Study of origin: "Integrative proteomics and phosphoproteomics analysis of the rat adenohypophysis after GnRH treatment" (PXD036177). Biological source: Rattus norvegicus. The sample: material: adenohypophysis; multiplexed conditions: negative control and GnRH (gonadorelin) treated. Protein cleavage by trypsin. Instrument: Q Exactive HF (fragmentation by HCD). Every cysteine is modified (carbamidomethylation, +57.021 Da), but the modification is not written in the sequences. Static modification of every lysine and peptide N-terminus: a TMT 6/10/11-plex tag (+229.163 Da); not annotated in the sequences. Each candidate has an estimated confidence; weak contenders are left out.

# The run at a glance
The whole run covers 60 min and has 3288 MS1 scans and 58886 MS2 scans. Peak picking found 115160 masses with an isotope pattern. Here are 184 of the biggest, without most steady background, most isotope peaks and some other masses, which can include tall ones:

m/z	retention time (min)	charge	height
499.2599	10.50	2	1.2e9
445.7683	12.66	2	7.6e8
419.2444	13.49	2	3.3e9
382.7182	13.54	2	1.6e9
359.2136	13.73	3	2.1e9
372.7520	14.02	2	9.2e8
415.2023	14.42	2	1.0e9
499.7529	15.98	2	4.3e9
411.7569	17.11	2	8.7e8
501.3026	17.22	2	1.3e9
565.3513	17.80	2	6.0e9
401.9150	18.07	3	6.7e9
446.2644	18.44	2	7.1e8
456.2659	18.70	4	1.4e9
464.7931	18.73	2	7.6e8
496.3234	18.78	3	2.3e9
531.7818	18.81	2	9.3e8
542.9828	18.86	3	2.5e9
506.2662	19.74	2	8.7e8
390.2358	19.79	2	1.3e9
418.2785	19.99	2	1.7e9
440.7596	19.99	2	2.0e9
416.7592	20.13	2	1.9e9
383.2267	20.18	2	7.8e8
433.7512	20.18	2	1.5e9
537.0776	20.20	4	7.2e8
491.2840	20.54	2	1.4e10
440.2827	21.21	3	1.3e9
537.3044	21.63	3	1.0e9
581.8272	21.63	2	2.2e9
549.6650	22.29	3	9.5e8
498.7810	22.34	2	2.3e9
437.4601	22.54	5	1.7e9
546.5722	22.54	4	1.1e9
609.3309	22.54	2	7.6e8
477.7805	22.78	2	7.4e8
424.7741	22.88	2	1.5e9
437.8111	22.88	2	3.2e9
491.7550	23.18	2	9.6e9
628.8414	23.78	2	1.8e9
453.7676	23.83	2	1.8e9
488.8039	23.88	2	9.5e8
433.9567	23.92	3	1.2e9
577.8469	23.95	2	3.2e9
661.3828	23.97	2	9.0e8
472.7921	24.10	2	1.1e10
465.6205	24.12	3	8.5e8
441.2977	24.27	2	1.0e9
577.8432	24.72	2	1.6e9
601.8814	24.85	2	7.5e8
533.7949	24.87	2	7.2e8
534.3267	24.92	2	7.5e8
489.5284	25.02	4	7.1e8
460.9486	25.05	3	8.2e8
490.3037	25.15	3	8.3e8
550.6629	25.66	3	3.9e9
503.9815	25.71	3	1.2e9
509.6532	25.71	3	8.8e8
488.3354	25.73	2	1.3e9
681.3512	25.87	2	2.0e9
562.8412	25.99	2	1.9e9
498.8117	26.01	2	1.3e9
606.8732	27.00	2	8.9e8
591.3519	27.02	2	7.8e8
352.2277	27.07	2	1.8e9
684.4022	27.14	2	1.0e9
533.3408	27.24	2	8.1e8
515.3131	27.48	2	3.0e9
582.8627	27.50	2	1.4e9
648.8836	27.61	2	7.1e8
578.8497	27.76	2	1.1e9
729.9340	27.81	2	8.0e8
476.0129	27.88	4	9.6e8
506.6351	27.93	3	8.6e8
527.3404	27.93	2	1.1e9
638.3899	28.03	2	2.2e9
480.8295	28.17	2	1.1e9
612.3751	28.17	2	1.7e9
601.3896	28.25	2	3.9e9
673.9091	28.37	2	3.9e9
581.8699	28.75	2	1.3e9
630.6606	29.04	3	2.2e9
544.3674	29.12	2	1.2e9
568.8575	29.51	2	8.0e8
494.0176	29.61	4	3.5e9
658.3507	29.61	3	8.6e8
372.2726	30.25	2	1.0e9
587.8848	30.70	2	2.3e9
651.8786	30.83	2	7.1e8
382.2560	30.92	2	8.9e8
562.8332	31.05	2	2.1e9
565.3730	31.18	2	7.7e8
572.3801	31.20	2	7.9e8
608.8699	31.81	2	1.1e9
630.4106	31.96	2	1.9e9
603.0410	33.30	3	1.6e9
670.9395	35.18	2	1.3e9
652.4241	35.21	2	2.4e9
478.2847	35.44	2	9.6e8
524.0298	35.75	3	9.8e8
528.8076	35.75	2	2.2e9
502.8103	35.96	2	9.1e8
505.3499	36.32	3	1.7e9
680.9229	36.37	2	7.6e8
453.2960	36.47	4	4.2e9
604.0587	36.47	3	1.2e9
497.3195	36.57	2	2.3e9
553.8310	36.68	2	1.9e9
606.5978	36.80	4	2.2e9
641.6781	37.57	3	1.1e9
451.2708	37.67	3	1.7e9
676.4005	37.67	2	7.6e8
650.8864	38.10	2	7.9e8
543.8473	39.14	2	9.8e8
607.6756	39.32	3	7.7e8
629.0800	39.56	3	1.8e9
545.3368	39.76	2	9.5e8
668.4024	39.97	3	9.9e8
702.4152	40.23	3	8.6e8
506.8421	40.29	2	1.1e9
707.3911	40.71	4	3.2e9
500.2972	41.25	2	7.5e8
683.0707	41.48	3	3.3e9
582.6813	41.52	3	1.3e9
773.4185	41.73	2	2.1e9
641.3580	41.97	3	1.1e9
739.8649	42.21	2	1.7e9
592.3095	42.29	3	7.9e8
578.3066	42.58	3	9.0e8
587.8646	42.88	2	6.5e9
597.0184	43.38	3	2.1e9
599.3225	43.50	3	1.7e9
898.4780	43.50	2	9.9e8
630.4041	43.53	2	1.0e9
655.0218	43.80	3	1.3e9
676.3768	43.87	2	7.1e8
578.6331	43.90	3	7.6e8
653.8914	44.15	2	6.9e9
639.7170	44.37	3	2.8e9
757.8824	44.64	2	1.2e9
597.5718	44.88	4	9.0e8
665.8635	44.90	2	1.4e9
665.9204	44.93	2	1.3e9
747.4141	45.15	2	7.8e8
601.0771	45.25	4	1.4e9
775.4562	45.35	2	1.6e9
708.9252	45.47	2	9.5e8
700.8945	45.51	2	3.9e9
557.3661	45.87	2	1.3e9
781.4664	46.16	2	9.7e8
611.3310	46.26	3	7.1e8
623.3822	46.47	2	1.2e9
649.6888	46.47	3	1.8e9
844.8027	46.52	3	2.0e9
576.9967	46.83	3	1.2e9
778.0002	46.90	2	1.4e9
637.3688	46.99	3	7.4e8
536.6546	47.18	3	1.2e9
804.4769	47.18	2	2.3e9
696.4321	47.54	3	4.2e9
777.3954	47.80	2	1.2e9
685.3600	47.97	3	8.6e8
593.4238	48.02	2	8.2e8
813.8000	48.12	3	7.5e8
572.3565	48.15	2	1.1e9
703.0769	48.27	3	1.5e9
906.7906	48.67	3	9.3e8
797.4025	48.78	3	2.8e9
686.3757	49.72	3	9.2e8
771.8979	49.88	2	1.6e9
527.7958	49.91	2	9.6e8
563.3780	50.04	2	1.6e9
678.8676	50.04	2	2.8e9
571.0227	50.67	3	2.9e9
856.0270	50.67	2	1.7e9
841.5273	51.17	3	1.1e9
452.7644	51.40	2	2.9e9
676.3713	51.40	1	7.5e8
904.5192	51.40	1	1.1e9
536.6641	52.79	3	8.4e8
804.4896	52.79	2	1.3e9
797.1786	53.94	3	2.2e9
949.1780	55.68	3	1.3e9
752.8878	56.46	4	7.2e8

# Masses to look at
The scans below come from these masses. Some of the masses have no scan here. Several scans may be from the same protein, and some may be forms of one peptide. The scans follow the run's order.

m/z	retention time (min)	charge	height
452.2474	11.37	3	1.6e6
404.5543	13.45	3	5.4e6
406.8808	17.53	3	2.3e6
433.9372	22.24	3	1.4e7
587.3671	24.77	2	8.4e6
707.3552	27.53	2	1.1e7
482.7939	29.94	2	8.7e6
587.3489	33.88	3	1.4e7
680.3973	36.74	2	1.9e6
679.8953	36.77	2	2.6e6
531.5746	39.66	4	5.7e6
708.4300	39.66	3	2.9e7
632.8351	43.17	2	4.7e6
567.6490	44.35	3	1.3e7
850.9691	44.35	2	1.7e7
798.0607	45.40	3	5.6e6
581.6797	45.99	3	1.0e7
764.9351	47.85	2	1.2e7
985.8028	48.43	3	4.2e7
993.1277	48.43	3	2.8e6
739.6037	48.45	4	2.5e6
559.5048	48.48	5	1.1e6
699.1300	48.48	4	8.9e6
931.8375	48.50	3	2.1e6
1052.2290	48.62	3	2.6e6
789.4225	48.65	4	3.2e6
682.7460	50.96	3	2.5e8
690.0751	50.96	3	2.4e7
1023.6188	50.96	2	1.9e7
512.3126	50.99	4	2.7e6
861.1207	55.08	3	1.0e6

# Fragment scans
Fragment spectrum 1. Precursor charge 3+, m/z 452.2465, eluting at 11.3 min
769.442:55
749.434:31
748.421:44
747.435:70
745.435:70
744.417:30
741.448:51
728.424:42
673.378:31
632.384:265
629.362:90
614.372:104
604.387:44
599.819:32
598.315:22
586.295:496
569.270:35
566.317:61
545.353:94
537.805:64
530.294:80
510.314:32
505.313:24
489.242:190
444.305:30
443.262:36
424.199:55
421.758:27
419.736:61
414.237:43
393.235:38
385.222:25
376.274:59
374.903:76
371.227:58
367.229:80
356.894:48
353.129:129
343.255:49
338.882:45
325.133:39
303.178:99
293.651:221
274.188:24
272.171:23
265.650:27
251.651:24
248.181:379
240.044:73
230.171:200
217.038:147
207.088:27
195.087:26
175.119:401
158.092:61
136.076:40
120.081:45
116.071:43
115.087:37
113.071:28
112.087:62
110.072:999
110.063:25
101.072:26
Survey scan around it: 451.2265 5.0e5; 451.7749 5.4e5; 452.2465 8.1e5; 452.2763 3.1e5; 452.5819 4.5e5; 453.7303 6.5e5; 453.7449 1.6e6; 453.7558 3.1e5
Potential peptides:
* LTTSHPGEQR (90%)
From: LisH domain-containing protein ARMC9 (Armc9, A1A5P5)
Peak assignments:
  101.07 imm(Q)
  110.07 imm(H)
  112.09 imm(R-NH3)
  158.09 y1-NH3+
  175.12 y1+
  230.17 whole tag
  293.65 y5++
  303.18 y2+
  343.26 b1+
  385.22 b5++
  444.31 b2+
  489.24 y4+
  545.35 b3+
  569.27 y5-NH3+
  586.30 y5+
  604.39 a4+
  614.37 b4-H2O+
  632.38 b4+
  741.45 a5+
  769.44 b5+

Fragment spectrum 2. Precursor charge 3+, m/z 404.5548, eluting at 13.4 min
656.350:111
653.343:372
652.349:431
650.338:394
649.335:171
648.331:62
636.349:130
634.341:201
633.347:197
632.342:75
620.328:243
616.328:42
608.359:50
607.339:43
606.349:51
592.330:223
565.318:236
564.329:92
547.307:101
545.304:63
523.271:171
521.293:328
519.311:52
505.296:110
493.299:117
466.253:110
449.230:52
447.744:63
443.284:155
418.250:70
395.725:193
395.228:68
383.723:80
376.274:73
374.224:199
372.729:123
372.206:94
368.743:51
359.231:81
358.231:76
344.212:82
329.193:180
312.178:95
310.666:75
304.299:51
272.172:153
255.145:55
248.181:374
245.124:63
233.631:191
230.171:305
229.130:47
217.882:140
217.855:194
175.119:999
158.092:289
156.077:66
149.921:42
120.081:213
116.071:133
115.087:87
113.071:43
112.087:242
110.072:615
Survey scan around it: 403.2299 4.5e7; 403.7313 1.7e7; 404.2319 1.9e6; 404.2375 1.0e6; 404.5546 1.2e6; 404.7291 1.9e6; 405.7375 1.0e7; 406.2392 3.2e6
Potential peptides:
* GSFAPGHGPR (99%)
From: Transmembrane protein 160 (Tmem160, A0ABK0LXL8)
Peak assignments:
  110.07 imm(H)
  112.09 imm(R-NH3)
  120.08 imm(F)
  158.09 y1-NH3+
  175.12 y1+
  230.17 whole tag
  233.63 y4++
  255.15 y2-NH3+
  272.17 y2+
  310.67 y6++
  329.19 y3+
  374.22 b2+
  449.23 y4-NH3+
  466.25 y4+
  493.30 a3+
  521.29 b3+
  523.27 y5+
  592.33 b4+
  620.33 y6+

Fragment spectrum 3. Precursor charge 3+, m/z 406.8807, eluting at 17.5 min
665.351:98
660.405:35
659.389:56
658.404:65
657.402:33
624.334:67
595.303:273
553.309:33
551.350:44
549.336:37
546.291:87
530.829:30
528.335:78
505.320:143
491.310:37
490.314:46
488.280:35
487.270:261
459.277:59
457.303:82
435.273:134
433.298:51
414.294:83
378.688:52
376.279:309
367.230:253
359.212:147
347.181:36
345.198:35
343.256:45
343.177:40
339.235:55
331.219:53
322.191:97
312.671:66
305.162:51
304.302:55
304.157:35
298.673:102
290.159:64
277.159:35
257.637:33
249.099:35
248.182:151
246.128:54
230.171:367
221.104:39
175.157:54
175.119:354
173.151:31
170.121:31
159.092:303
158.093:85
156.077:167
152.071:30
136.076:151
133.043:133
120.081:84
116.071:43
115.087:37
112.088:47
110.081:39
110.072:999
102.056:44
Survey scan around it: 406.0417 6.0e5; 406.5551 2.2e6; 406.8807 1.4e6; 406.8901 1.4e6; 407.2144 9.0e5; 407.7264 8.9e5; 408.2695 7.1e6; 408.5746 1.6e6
Potential peptides:
* EQHCLFR (99%)
From: Kinesin-like protein KIF1C (Kif1c, O35787)
Peak assignments:
  102.06 imm(E)
  110.07 imm(H)
  112.09 imm(R-NH3)
  120.08 imm(F)
  133.04 imm(C(cam))
  158.09 y1-NH3+
  175.12 y1+
  230.17 whole tag
  304.16 b3-NH3++
  305.16 y2-NH3+
  312.67 b3++
  322.19 y2+
  331.22 a1+
  359.21 b1+
  435.27 y3+
  459.28 a2+
  487.27 b2+
  595.30 y4+
  624.33 b3+

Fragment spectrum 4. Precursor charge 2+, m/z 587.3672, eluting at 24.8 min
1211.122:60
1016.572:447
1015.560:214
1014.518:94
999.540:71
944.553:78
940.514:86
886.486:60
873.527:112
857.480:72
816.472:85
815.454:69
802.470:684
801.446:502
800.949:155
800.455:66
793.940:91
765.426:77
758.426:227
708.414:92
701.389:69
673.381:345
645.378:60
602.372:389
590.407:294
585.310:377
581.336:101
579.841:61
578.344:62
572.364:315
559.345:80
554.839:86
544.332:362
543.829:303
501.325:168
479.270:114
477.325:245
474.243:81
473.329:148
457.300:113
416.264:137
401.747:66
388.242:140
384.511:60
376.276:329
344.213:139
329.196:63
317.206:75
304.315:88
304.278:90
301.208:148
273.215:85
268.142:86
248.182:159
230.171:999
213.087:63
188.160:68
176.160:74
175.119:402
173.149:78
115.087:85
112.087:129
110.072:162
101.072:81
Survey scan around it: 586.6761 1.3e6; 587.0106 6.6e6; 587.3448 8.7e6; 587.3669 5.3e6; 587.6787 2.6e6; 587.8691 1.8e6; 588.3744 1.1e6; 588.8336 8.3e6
Potential peptides: no confident match

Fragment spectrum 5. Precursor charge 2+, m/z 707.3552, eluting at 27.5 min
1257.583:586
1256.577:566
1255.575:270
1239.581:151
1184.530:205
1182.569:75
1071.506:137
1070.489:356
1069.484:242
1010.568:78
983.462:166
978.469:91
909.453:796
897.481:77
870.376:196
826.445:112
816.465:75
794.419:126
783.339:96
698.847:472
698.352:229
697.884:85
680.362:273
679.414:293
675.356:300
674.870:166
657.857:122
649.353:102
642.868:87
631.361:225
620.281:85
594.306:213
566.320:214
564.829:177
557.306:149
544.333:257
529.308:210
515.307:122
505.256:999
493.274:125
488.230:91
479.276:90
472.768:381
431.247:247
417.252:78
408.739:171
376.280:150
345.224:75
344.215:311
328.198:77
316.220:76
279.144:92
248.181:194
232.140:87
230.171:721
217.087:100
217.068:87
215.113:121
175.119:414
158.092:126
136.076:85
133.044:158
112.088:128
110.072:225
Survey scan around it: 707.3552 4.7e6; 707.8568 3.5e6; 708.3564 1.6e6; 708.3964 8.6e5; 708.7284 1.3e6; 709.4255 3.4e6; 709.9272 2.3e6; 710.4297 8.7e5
Potential peptides:
* NSLSYDCIGR (99%)
From: Hydroxymethylglutaryl-CoA synthase, cytoplasmic (Hmgcs1, P17425)
Peak assignments:
  112.09 imm(R-NH3)
  133.04 imm(C(cam))
  136.08 imm(Y)
  158.09 y1-NH3+
  175.12 y1+
  215.11 y2-NH3+
  230.17 whole tag
  232.14 y2+
  316.22 a1+
  328.20 y3-NH3+
  344.22 b1+
  345.22 y3+
  431.25 b2+
  488.23 y4-NH3+
  505.26 y4+
  544.33 b3+
  620.28 y5+
  631.36 b4+
  698.35 p-H2O++
  698.85 p-NH3++
  783.34 y6+
  794.42 b5+
  870.38 y7+
  909.45 b6+
  983.46 y8+
  1069.48 b7+
  1070.49 y9+
  1182.57 b8+
  1239.58 b9+

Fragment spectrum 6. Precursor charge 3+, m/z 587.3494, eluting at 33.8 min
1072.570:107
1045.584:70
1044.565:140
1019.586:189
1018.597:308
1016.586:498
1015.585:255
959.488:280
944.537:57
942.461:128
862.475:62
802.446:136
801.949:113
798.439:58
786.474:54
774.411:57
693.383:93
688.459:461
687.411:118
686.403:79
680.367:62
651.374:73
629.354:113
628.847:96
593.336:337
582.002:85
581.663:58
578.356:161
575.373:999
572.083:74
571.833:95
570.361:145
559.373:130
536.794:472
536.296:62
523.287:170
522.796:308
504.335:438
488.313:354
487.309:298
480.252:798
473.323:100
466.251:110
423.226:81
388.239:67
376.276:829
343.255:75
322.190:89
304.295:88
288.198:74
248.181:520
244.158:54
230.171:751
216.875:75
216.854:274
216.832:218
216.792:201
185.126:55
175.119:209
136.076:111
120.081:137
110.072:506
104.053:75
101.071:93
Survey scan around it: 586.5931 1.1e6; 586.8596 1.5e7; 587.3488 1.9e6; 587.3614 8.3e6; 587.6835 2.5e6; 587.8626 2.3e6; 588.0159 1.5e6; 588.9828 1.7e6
Potential peptides:
* RQEMANILAQK (99%)
From: Engulfment and cell motility 1, ced-12 homolog (C. elegans) (Predicted), isoform CRA_a (Elmo1, A6KN57)
Peak assignments:
  101.07 imm(Q)
  104.05 imm(M)
  230.17 whole tag
  244.16 y2-NH3++
  322.19 b3++
  376.28 y1+
  423.23 b5++
  480.25 b6++
  487.31 y2-NH3+
  504.34 y2+
  536.79 b7++
  575.37 y3+
  581.66 p-NH3+++
  582.00 p-NH3+++ isotope
  593.34 b8++
  628.85 b9++
  629.35 b9++ isotope
  688.46 y4+
  774.41 b4+
  942.46 b6-NH3+
  959.49 b6+
  1072.57 b7+

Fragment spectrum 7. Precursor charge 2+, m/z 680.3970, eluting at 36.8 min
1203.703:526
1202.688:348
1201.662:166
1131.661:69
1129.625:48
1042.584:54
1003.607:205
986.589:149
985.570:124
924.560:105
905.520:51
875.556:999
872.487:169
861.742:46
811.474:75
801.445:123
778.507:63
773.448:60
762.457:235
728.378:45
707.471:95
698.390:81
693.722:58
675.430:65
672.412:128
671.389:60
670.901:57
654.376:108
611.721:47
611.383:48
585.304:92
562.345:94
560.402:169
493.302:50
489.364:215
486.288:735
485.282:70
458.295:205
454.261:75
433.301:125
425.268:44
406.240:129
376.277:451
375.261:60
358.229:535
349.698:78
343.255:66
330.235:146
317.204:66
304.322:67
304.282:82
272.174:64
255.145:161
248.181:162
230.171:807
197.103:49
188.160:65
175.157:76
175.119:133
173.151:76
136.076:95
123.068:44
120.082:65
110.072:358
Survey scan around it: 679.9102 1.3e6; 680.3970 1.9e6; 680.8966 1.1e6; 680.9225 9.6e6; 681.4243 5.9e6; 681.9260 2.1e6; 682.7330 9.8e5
Potential peptides:
* SHMLLLYPR as its M+1 isotope (95%)
From: WD repeat domain 11 (Wdr11, A0A8I6ACB1)
Peak assignments:
  110.07 imm(H)
  136.08 imm(Y)
  175.12 y1+
  230.17 whole tag
  255.15 y2-NH3+
  272.17 y2+
  317.20 b1+
  349.70 b4++
  406.24 b5++
  454.26 b2+
  585.30 b3+
  670.90 p-H2O++
  671.39 p-NH3++
  698.39 b4+
  811.47 b5+
  924.56 b6+
  1042.58 y8+

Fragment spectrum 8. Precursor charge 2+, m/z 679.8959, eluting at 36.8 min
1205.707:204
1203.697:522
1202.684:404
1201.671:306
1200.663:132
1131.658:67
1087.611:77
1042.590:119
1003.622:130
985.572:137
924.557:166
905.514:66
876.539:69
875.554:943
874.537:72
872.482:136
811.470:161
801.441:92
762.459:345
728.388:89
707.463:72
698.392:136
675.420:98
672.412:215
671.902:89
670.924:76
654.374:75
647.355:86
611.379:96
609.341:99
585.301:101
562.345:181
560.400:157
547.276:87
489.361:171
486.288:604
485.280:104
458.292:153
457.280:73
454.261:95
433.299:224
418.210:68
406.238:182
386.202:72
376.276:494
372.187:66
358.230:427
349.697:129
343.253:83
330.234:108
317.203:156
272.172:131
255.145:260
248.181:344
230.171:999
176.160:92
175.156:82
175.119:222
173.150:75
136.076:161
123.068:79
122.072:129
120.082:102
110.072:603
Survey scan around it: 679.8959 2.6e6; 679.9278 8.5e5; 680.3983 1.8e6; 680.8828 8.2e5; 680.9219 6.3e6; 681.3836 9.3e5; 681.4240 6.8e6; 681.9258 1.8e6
Potential peptides:
* SHMLLLYPR (99%)
From: WD repeat domain 11 (Wdr11, A0A8I6ACB1)
Peak assignments:
  110.07 imm(H)
  136.08 imm(Y)
  175.12 y1+
  230.17 whole tag
  255.15 y2-NH3+
  272.17 y2+
  317.20 b1+
  349.70 b4++
  406.24 b5++
  418.21 y3-NH3+
  454.26 b2+
  585.30 b3+
  698.39 b4+
  811.47 b5+
  924.56 b6+
  1042.59 y8+
  1087.61 b7+

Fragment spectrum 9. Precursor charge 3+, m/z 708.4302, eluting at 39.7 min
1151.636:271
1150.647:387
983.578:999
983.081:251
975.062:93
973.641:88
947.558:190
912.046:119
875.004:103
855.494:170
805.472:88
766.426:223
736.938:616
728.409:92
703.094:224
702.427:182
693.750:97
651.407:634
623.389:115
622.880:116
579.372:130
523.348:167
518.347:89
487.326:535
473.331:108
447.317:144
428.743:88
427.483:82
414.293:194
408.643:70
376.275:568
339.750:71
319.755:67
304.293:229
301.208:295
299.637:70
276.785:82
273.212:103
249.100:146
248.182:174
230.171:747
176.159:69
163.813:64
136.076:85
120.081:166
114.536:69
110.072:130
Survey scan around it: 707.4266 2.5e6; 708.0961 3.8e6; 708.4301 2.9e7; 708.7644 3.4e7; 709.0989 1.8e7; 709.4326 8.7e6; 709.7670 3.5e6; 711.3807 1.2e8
Potential peptides:
* ALTTKPSSLDQFK (99%)
From: Engulfment and cell motility 1, ced-12 homolog (C. elegans) (Predicted), isoform CRA_a (Elmo1, A6KN57)
Peak assignments:
  120.08 imm(F)
  230.17 whole tag
  273.21 a1+
  301.21 b1+
  376.28 y1+
  414.29 b2+
  487.33 b5++
  523.35 y2+
  579.37 b7++
  622.88 b8++
  651.41 y3+
  702.43 p-H2O+++
  736.94 b10++
  766.43 y4+
  855.49 y11++
  912.05 y12++
  973.64 b5+
  1150.65 y8+

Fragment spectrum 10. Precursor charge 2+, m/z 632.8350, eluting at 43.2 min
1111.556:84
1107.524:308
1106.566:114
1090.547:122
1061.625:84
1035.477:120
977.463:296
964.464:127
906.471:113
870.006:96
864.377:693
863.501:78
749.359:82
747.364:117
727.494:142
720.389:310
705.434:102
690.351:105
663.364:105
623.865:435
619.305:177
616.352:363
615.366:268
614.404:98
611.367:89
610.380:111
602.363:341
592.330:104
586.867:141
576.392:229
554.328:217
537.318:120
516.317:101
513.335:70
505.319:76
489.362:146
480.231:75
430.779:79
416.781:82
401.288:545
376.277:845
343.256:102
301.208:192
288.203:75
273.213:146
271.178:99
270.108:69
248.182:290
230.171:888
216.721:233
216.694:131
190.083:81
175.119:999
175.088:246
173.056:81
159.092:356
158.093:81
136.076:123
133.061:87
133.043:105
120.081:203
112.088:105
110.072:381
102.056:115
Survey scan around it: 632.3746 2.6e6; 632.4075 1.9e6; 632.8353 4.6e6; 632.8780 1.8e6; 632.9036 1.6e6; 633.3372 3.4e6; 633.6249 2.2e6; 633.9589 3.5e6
Potential peptides:
* AMGMEDILR (99%)
From: LisH domain-containing protein ARMC9 (Armc9, A1A5P5)
Peak assignments:
  102.06 imm(E)
  112.09 imm(R-NH3)
  158.09 y1-NH3+
  175.12 y1+
  230.17 whole tag
  271.18 y2-NH3+
  273.21 a1+
  288.20 y2+
  301.21 b1+
  401.29 y3+
  516.32 y4+
  749.36 b5+
  864.38 b6+
  964.46 y8+
  977.46 b7+
  1090.55 b8+
Looks chimeric with: FAGSAGWEGTESLK/3 at m/z 633.34, with y1+ 376.28, y2+ 489.36, y3+ 576.39, b4+ 592.33, b5+ 663.36, y4+ 705.43, b6+ 720.39, y6+ 863.50, b7+ 906.47

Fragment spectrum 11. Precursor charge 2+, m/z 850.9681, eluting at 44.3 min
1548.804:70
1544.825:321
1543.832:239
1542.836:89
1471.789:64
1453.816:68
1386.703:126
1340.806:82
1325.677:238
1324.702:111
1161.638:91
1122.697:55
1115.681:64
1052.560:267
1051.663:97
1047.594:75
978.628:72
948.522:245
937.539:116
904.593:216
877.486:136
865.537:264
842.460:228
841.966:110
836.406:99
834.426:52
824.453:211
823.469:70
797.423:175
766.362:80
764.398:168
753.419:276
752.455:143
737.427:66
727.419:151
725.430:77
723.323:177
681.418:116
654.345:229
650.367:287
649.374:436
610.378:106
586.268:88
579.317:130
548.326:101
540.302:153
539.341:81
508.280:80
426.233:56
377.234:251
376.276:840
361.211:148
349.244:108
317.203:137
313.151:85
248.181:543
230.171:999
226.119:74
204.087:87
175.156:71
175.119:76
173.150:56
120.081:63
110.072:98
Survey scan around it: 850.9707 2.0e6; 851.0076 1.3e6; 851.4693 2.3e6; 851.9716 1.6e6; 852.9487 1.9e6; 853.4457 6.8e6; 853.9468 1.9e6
Potential peptides:
* FYNVALDTGDK (99%)
From: Cysteine sulfinic acid decarboxylase (Csad, Q64611)
Peak assignments:
  120.08 imm(F)
  230.17 whole tag
  349.24 a1+
  376.28 y1+
  377.23 b1+
  540.30 b2+
  548.33 y3+
  649.37 y4+
  654.35 b3+
  753.42 b4+
  764.40 y5+
  824.45 b5+
  841.97 p-H2O++
  842.46 p-NH3++
  877.49 y6+
  937.54 b6+
  948.52 y7+
  1047.59 y8+
  1052.56 b7+
  1161.64 y9+
  1324.70 y10+
  1325.68 b10+

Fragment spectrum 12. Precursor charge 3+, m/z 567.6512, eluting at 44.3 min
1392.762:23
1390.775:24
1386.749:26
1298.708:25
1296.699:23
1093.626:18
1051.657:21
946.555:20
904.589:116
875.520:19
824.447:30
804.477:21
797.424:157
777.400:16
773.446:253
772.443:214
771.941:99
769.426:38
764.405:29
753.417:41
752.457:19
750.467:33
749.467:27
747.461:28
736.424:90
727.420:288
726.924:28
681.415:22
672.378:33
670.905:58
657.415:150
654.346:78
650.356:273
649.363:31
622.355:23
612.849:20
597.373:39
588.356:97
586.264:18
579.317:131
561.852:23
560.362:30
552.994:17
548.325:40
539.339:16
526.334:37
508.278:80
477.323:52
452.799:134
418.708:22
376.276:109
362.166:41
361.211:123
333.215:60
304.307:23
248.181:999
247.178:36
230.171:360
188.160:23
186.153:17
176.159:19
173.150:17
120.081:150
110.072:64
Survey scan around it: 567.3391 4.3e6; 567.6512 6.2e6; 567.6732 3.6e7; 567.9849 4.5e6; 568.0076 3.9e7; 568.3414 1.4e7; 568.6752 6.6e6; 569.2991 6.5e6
Same neutral mass as scan 11, at another charge and at about the same time. Recurring here: scan 11's b3+, b4+, b5+, y1+, y3+, y4+ and y5+.
Potential peptides:
* FYNVALDTGDK (90%)
From: Cysteine sulfinic acid decarboxylase (Csad, Q64611)
Peak assignments:
  120.08 imm(F)
  230.17 whole tag
  376.28 y1+
  548.33 y3+
  649.36 y4+
  654.35 b3+
  753.42 b4+
  764.41 y5+
  824.45 b5+

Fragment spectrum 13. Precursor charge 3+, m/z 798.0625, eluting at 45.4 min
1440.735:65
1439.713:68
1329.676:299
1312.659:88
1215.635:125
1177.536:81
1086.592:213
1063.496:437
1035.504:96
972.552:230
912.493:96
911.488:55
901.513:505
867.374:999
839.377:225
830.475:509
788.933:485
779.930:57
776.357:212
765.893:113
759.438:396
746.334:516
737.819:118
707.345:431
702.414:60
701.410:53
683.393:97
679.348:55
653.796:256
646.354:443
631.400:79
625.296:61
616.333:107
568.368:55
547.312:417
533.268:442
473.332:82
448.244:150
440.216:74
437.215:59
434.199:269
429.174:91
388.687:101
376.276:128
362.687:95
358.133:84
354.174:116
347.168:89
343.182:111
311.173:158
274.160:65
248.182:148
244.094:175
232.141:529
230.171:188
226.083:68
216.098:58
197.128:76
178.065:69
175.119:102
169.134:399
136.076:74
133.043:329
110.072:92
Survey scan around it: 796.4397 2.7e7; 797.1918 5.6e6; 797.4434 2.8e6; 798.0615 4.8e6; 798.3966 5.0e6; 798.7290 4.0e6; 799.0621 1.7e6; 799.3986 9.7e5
Potential peptides:
* SMVCCPVNENAAALIVSDGR (99%)
From: WD repeat domain 11 (Wdr11, A0A8I6ACB1)
Peak assignments:
  133.04 imm(C(cam))
  169.13 internal-PV-CO
  175.12 y1+
  197.13 internal-PV
  216.10 internal-NE-CO
  226.08 internal-NE-H2O
  230.17 whole tag
  232.14 y2+
  244.09 internal-NE
  311.17 internal-PVN
  347.17 y3+
  429.17 internal-NENA
  434.20 y4+
  440.22 internal-PVNE
  448.24 b2+
  533.27 y5+
  547.31 b3+
  625.30 internal-PVNENA
  646.35 y6+
  679.35 a4+
  707.35 b4+
  759.44 y7+
  830.48 y8+
  839.38 a5+
  867.37 b5+
  901.51 y9+
  972.55 y10+
  1035.50 a7+
  1063.50 b7+
  1086.59 y11+
  1177.54 b8+
  1215.64 y12+
  1312.66 y13-NH3+
  1329.68 y13+

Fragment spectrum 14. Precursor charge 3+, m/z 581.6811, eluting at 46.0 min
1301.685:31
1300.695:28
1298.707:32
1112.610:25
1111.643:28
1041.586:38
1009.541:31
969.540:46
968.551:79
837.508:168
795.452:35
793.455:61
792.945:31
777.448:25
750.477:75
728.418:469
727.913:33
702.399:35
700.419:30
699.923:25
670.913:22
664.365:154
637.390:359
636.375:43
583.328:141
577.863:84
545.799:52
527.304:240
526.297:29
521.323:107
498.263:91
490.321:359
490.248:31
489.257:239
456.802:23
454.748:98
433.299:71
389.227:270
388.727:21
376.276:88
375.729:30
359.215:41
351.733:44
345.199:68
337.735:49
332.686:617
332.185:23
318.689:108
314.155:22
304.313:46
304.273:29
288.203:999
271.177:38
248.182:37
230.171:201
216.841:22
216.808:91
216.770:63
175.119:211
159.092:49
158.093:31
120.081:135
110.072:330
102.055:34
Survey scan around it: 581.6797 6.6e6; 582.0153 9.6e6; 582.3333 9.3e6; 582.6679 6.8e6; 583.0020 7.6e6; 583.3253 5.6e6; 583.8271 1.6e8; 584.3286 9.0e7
Potential peptides:
* DKPLELWDIR (99%)
From: WD repeat domain 11 (Wdr11, A0A8I6ACB1)
Peak assignments:
  102.06 imm(E)
  158.09 y1-NH3+
  159.09 imm(W)
  175.12 y1+
  230.17 whole tag
  271.18 y2-NH3+
  288.20 y2+
  345.20 b1+
  351.73 b2++
  456.80 b4++
  521.32 b5++
  577.86 b6++
  670.91 b7++
  699.92 y9++
  700.42 y9++ isotope
  702.40 y5+
  728.42 b8++
  1041.59 y8+

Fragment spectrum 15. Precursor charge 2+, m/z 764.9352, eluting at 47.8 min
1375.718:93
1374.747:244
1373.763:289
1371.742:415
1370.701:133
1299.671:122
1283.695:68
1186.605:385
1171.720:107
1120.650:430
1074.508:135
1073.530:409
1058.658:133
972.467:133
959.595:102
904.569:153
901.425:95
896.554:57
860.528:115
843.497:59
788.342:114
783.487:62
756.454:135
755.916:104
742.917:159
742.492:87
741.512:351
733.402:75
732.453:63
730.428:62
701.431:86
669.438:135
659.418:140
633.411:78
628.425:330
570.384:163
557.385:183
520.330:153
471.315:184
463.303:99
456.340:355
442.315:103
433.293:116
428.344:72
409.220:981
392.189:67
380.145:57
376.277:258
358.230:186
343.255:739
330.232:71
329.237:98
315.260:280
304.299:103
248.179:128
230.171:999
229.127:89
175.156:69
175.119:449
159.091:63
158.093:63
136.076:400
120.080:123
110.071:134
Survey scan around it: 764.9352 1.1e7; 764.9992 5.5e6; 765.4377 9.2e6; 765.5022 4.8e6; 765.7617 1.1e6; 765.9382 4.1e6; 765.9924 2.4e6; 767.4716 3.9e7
Potential peptides:
* LITAIYTDYAR (99%)
From: WD repeat domain 11 (Wdr11, A0A8I6ACB1)
Peak assignments:
  136.08 imm(Y)
  158.09 y1-NH3+
  175.12 y1+
  229.13 y2-NH3+
  230.17 whole tag
  315.26 a1+
  343.26 b1+
  380.15 internal-YTD
  392.19 y3-NH3+
  409.22 y3+
  428.34 a2+
  456.34 b2+
  557.39 b3+
  628.43 b4+
  741.51 b5+
  755.92 p-H2O++
  788.34 y6+
  901.43 y7+
  904.57 b6+
  972.47 y8+
  1073.53 y9+
  1120.65 b8+
  1186.61 y10+
  1283.70 b9+

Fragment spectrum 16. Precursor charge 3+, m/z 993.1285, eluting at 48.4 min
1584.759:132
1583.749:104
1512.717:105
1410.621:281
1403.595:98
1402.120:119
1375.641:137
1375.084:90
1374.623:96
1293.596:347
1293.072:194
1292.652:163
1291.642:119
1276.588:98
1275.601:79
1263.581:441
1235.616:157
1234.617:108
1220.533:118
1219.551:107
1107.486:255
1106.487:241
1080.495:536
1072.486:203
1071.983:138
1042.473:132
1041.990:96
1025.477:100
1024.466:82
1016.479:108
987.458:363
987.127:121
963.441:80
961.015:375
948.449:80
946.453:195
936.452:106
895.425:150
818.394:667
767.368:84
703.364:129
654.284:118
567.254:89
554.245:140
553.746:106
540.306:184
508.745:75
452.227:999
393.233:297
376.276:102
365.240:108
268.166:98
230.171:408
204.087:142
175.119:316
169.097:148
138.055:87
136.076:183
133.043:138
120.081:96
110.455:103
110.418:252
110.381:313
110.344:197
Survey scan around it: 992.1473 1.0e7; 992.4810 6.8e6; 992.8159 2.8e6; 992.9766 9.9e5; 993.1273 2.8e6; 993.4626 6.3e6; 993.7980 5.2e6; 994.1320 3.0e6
Potential peptides: not identified

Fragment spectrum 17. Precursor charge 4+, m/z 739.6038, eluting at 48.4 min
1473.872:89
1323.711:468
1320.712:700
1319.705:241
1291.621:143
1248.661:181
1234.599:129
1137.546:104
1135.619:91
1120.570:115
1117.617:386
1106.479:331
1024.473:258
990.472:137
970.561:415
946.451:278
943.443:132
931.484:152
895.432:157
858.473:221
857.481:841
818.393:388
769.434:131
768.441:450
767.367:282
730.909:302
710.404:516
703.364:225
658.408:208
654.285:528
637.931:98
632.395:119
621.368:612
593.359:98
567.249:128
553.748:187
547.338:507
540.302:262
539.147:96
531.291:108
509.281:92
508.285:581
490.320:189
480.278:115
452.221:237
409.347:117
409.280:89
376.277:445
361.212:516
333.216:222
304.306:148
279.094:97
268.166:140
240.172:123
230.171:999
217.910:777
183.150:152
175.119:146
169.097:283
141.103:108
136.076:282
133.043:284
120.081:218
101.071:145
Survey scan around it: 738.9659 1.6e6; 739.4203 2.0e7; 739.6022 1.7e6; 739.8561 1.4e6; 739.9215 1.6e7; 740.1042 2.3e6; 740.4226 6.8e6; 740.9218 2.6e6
Potential peptides:
* YFYDQCPAVAGYGPIEQLSDYNR (99%)
From: Cytochrome b-c1 complex subunit 1, mitochondrial (Uqcrc1, Q68FY0)
Peak assignments:
  101.07 imm(Q)
  120.08 imm(F)
  133.04 imm(C(cam))
  136.08 imm(Y)
  175.12 y1+
  230.17 whole tag
  268.17 internal-PAV
  452.22 y3+
  540.30 b2+
  567.25 y4+
  654.29 y5+
  703.36 b3+
  767.37 y6+
  818.39 b4+
  895.43 y7+
  946.45 b5+
  1024.47 y8+
  1106.48 b6+
  1137.55 y9+
  1234.60 y10+
  1291.62 y11+

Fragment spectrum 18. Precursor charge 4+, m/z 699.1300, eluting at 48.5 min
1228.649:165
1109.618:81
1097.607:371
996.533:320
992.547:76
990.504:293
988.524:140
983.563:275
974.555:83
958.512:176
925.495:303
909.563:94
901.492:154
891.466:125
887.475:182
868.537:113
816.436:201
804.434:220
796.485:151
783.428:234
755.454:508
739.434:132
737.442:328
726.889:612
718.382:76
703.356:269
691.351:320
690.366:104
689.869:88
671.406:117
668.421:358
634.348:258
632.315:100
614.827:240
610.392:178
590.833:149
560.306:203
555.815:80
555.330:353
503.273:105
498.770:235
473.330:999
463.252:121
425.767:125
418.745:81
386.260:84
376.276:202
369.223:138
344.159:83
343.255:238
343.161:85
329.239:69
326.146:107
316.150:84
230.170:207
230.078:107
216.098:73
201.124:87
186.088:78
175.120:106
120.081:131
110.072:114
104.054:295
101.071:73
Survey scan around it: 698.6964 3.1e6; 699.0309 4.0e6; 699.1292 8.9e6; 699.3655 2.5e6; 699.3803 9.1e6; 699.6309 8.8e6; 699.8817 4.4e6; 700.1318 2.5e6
Potential peptides:
* LPDLSLDNMIGQSAIAGEEHPK (99%)
From: WD repeat domain 11 (Wdr11, A0A8I6ACB1)
Peak assignments:
  101.07 imm(Q)
  104.05 imm(M)
  110.07 imm(H)
  186.09 internal-GQ
  201.12 internal-LS
  216.10 internal-QS
  230.08 internal-DN
  230.17 whole tag
  316.15 internal-DLS
  343.16 internal-LDN
  343.26 b1+
  344.16 internal-GQSA
  376.28 y1+
  463.25 y6++
  473.33 y2+
  498.77 y7++
  555.33 b3+
  590.83 y9++
  610.39 y3+
  634.35 y10++
  668.42 b4+
  689.87 y11-NH3++
  690.37 y11-NH3++ isotope
  726.89 y12++
  737.44 b5-H2O+
  739.43 y4+
  755.45 b5+
  783.43 y13++
  868.54 b6+
  925.50 y6+
  983.56 b7+
  996.53 y7+
  1097.61 b8+
  1109.62 y8+
  1228.65 b9+
Looks chimeric with: AVCMLSNTTAIAEAWAR/3 at m/z 698.70, with y1+ 175.12, y4+ 503.27, b3+ 560.31, y5+ 632.32, b4+ 691.35, y6+ 703.36, b5+ 804.43, y7+ 816.44, y8+ 887.48, b6+ 891.47, y9+ 988.52

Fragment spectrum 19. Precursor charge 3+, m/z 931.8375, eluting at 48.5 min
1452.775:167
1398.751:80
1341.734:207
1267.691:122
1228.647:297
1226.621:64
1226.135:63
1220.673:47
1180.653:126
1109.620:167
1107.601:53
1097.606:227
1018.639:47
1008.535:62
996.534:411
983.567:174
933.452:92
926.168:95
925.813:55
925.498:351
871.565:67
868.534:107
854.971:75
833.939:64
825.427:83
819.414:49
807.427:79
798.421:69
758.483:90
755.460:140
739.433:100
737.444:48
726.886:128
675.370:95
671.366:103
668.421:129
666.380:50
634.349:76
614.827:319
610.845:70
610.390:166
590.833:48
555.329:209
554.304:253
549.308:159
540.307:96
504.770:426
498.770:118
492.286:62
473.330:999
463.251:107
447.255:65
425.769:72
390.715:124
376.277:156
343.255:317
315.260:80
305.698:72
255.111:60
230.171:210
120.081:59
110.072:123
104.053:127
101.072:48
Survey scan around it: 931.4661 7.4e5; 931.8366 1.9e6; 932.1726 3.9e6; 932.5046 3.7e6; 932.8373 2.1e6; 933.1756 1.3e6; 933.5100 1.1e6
Same neutral mass as scan 18, in a different charge state and at about the same time. The peaks in common include scan 18's y6+, y6++, y7+, y7++, y8+, y9++, y10++ and y12++.
Potential peptides:
* LPDLSLDNMIGQSAIAGEEHPK (99%)
From: WD repeat domain 11 (Wdr11, A0A8I6ACB1)
Peak assignments:
  101.07 imm(Q)
  104.05 imm(M)
  110.07 imm(H)
  230.17 whole tag
  305.70 y3++
  315.26 a1+
  343.26 b1+
  376.28 y1+
  463.25 y6++
  473.33 y2+
  498.77 y7++
  590.83 y9++
  610.39 y3+
  634.35 y10++
  668.42 b4+
  726.89 y12++
  737.44 b5-H2O+
  739.43 y4+
  868.53 b6+
  925.50 y6+
  926.17 p-NH3+++
  983.57 b7+
  996.53 y7+
  1097.61 b8+
  1109.62 y8+
  1180.65 y9+
  1226.14 y21++
  1228.65 b9+
  1267.69 y10+
  1341.73 b10+
  1398.75 b11+
  1452.78 y12+

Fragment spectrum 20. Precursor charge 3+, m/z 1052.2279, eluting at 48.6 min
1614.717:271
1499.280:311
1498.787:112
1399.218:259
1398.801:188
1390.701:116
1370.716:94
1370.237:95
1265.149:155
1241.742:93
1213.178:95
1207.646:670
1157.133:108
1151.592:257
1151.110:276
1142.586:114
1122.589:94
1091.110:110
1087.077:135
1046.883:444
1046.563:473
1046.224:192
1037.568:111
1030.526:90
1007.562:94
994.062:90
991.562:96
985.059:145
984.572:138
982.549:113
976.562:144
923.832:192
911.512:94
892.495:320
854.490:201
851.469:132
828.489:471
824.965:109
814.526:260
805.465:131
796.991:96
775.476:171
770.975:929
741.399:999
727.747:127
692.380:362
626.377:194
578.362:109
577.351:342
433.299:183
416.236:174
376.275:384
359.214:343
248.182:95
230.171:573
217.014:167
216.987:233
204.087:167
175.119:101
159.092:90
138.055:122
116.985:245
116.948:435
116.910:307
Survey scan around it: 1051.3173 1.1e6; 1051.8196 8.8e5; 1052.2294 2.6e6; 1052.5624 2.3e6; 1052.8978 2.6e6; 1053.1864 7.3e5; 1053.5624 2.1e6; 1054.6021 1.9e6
Potential peptides:
* EGPIDLGACNQDDWITAVRPVIEK (99%)
From: Ubiquitin carboxyl-terminal hydrolase (Uchl5, A0ABK0LGX9)
Peak assignments:
  159.09 imm(W)
  230.17 whole tag
  359.21 b1+
  376.28 y1+
  416.24 b2+
  626.38 b4+
  741.40 b5+
  770.98 y11++
  814.53 y5+
  828.49 y12++
  854.49 b6+
  911.51 b7+
  982.55 b8+
  1046.22 p-H2O+++
  1046.56 p-NH3+++
  1087.08 y16++
  1122.59 y17++
  1142.59 b9+
  1151.11 y18++
  1207.65 y19++
  1265.15 y20++
  1370.24 y22++
  1614.72 b13+

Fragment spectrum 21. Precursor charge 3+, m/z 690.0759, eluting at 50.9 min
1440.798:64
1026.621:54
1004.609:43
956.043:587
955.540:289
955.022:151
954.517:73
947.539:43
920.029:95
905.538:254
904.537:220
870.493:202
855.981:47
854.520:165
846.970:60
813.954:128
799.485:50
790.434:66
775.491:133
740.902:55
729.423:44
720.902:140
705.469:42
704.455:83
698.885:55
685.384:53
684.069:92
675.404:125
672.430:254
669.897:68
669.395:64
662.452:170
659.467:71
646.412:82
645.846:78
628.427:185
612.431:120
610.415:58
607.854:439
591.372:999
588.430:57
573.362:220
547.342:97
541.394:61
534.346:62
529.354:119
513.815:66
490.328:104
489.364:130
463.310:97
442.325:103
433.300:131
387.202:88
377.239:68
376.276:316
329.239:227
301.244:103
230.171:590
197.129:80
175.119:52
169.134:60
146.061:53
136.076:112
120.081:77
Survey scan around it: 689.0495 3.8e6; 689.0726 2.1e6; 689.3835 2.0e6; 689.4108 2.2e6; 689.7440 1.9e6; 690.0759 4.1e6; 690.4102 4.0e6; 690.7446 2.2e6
Potential peptides: none found

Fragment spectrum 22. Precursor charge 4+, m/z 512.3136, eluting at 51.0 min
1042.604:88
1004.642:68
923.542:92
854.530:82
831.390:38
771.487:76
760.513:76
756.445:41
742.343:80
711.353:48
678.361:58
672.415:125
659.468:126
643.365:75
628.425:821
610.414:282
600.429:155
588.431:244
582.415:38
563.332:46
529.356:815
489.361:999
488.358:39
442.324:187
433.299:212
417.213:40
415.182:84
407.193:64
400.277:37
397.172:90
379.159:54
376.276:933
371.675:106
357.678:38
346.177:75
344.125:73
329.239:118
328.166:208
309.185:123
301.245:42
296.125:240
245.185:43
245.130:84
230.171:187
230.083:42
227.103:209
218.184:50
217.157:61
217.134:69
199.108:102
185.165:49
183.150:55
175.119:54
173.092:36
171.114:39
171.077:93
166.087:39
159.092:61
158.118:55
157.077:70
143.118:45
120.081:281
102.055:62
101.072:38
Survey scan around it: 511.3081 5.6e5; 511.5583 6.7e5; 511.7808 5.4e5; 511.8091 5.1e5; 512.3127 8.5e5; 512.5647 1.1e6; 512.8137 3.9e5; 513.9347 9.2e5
Potential peptides:
* VLSVPESTPFTAVLK (99%)
From: Ubiquitin-fold modifier 1 (Ufm1, Q5BJP3)
Peak assignments:
  102.06 imm(E)
  120.08 imm(F)
  143.12 internal-AV-CO
  171.11 internal-AV
  173.09 internal-TA
  199.11 internal-TP
  217.13 internal-PF-CO
  227.10 internal-PE
  230.17 whole tag
  245.13 internal-PF
  245.19 y2++
  301.25 a1+
  328.17 internal-TPF-H2O
  329.24 b1+
  346.18 internal-TPF
  376.28 y1+
  415.18 internal-PEST
  417.21 internal-PFTA
  442.32 b2+
  489.36 y2+
  529.36 b3+
  588.43 y3+
  600.43 a4+
  610.41 b4-H2O+
  628.43 b4+
  659.47 y4+
  760.51 y5+
  854.53 b6+
  923.54 b7-H2O+
  1004.64 y7+
  1042.60 b8+

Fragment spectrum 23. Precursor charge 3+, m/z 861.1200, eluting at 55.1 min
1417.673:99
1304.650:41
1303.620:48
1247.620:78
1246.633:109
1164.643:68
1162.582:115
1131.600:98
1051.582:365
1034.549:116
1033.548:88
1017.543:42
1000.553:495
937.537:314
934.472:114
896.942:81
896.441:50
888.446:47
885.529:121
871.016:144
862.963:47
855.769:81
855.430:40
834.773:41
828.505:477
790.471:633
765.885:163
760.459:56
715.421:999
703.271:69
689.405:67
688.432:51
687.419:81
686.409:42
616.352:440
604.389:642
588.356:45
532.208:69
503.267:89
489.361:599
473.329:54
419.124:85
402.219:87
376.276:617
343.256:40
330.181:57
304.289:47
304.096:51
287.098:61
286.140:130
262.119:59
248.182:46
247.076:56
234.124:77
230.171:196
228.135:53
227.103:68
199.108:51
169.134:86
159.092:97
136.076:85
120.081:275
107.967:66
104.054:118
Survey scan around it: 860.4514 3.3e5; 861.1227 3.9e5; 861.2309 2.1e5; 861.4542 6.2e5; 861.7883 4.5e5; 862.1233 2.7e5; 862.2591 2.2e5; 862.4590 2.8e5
Potential peptides:
* GDTLVLGDMDGNLNFWDLK (99%)
From: WD repeat domain 11 (Wdr11, A0A8I6ACB1)
Peak assignments:
  104.05 imm(M)
  120.08 imm(F)
  159.09 imm(W)
  228.14 internal-NL
  230.17 whole tag
  234.12 internal-NF-CO
  247.08 internal-DM
  262.12 internal-NF
  286.14 internal-LGD
  287.10 internal-DGN
  304.10 internal-GDM
  376.28 y1+
  402.22 b2+
  419.12 internal-GDMD
  489.36 y2+
  503.27 b3+
  588.36 a4+
  604.39 y3+
  616.35 b4+
  715.42 b5+
  790.47 y4+
  828.51 b6+
  885.53 b7+
  937.54 y5+
  1000.55 b8+
  1034.55 y6-NH3+
  1051.58 y6+
  1131.60 b9+
  1246.63 b10+
  1417.67 b12+

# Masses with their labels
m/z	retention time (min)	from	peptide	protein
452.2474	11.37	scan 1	LTTSHPGEQR	Armc9
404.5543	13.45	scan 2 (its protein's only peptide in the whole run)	GSFAPGHGPR	Tmem160 (rests on one peptide)
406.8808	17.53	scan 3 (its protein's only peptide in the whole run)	EQHCLFR	Kif1c (rests on one peptide)
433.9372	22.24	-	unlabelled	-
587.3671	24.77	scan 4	unlabelled	-
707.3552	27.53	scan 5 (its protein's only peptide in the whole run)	NSLSYDCIGR	Hmgcs1 (rests on one peptide)
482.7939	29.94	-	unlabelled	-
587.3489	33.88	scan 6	RQEMANILAQK	Elmo1
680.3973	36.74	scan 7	SHMLLLYPR as its M+1 isotope	Wdr11
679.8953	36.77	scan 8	SHMLLLYPR	Wdr11
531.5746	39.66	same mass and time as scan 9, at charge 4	ALTTKPSSLDQFK	Elmo1
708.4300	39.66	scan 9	ALTTKPSSLDQFK	Elmo1
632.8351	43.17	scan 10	AMGMEDILR	Armc9
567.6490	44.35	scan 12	FYNVALDTGDK	Csad
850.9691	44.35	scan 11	FYNVALDTGDK	Csad
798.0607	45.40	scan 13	SMVCCPVNENAAALIVSDGR	Wdr11
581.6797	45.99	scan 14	DKPLELWDIR	Wdr11
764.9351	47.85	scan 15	LITAIYTDYAR	Wdr11
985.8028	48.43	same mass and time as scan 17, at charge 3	YFYDQCPAVAGYGPIEQLSDYNR	Uqcrc1
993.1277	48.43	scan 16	unlabelled	-
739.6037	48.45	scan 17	YFYDQCPAVAGYGPIEQLSDYNR	Uqcrc1
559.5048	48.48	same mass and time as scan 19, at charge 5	LPDLSLDNMIGQSAIAGEEHPK	Wdr11
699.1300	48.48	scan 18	LPDLSLDNMIGQSAIAGEEHPK	Wdr11
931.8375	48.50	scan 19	LPDLSLDNMIGQSAIAGEEHPK	Wdr11
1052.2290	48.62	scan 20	EGPIDLGACNQDDWITAVRPVIEK	Uchl5
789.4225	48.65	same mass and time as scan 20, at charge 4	EGPIDLGACNQDDWITAVRPVIEK	Uchl5
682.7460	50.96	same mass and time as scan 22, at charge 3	VLSVPESTPFTAVLK	Ufm1
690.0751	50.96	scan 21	unlabelled	-
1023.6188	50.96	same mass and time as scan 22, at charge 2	VLSVPESTPFTAVLK	Ufm1
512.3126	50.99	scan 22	VLSVPESTPFTAVLK	Ufm1
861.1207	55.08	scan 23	GDTLVLGDMDGNLNFWDLK	Wdr11

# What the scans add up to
- Scans 1 and 10: 2 peptides of LisH domain-containing protein ARMC9 (Armc9, A1A5P5). These scans cover residues 345-354 and 542-550 of its 730 residues.
- Scans 6 and 9: 2 peptides of Engulfment and cell motility 1, ced-12 homolog (C. elegans) (Predicted), isoform CRA_a (Elmo1, A6KN57). These scans cover residues 259-269 and 491-503 of its 727 residues.
- Scans 7, 8, 13, 14, 15, 18, 19 and 23: 6 peptides of WD repeat domain 11 (Wdr11, A0A8I6ACB1). These scans cover residues 258-266, 360-379, 422-443, 589-598, 720-738 and 1175-1185 of its 1224 residues.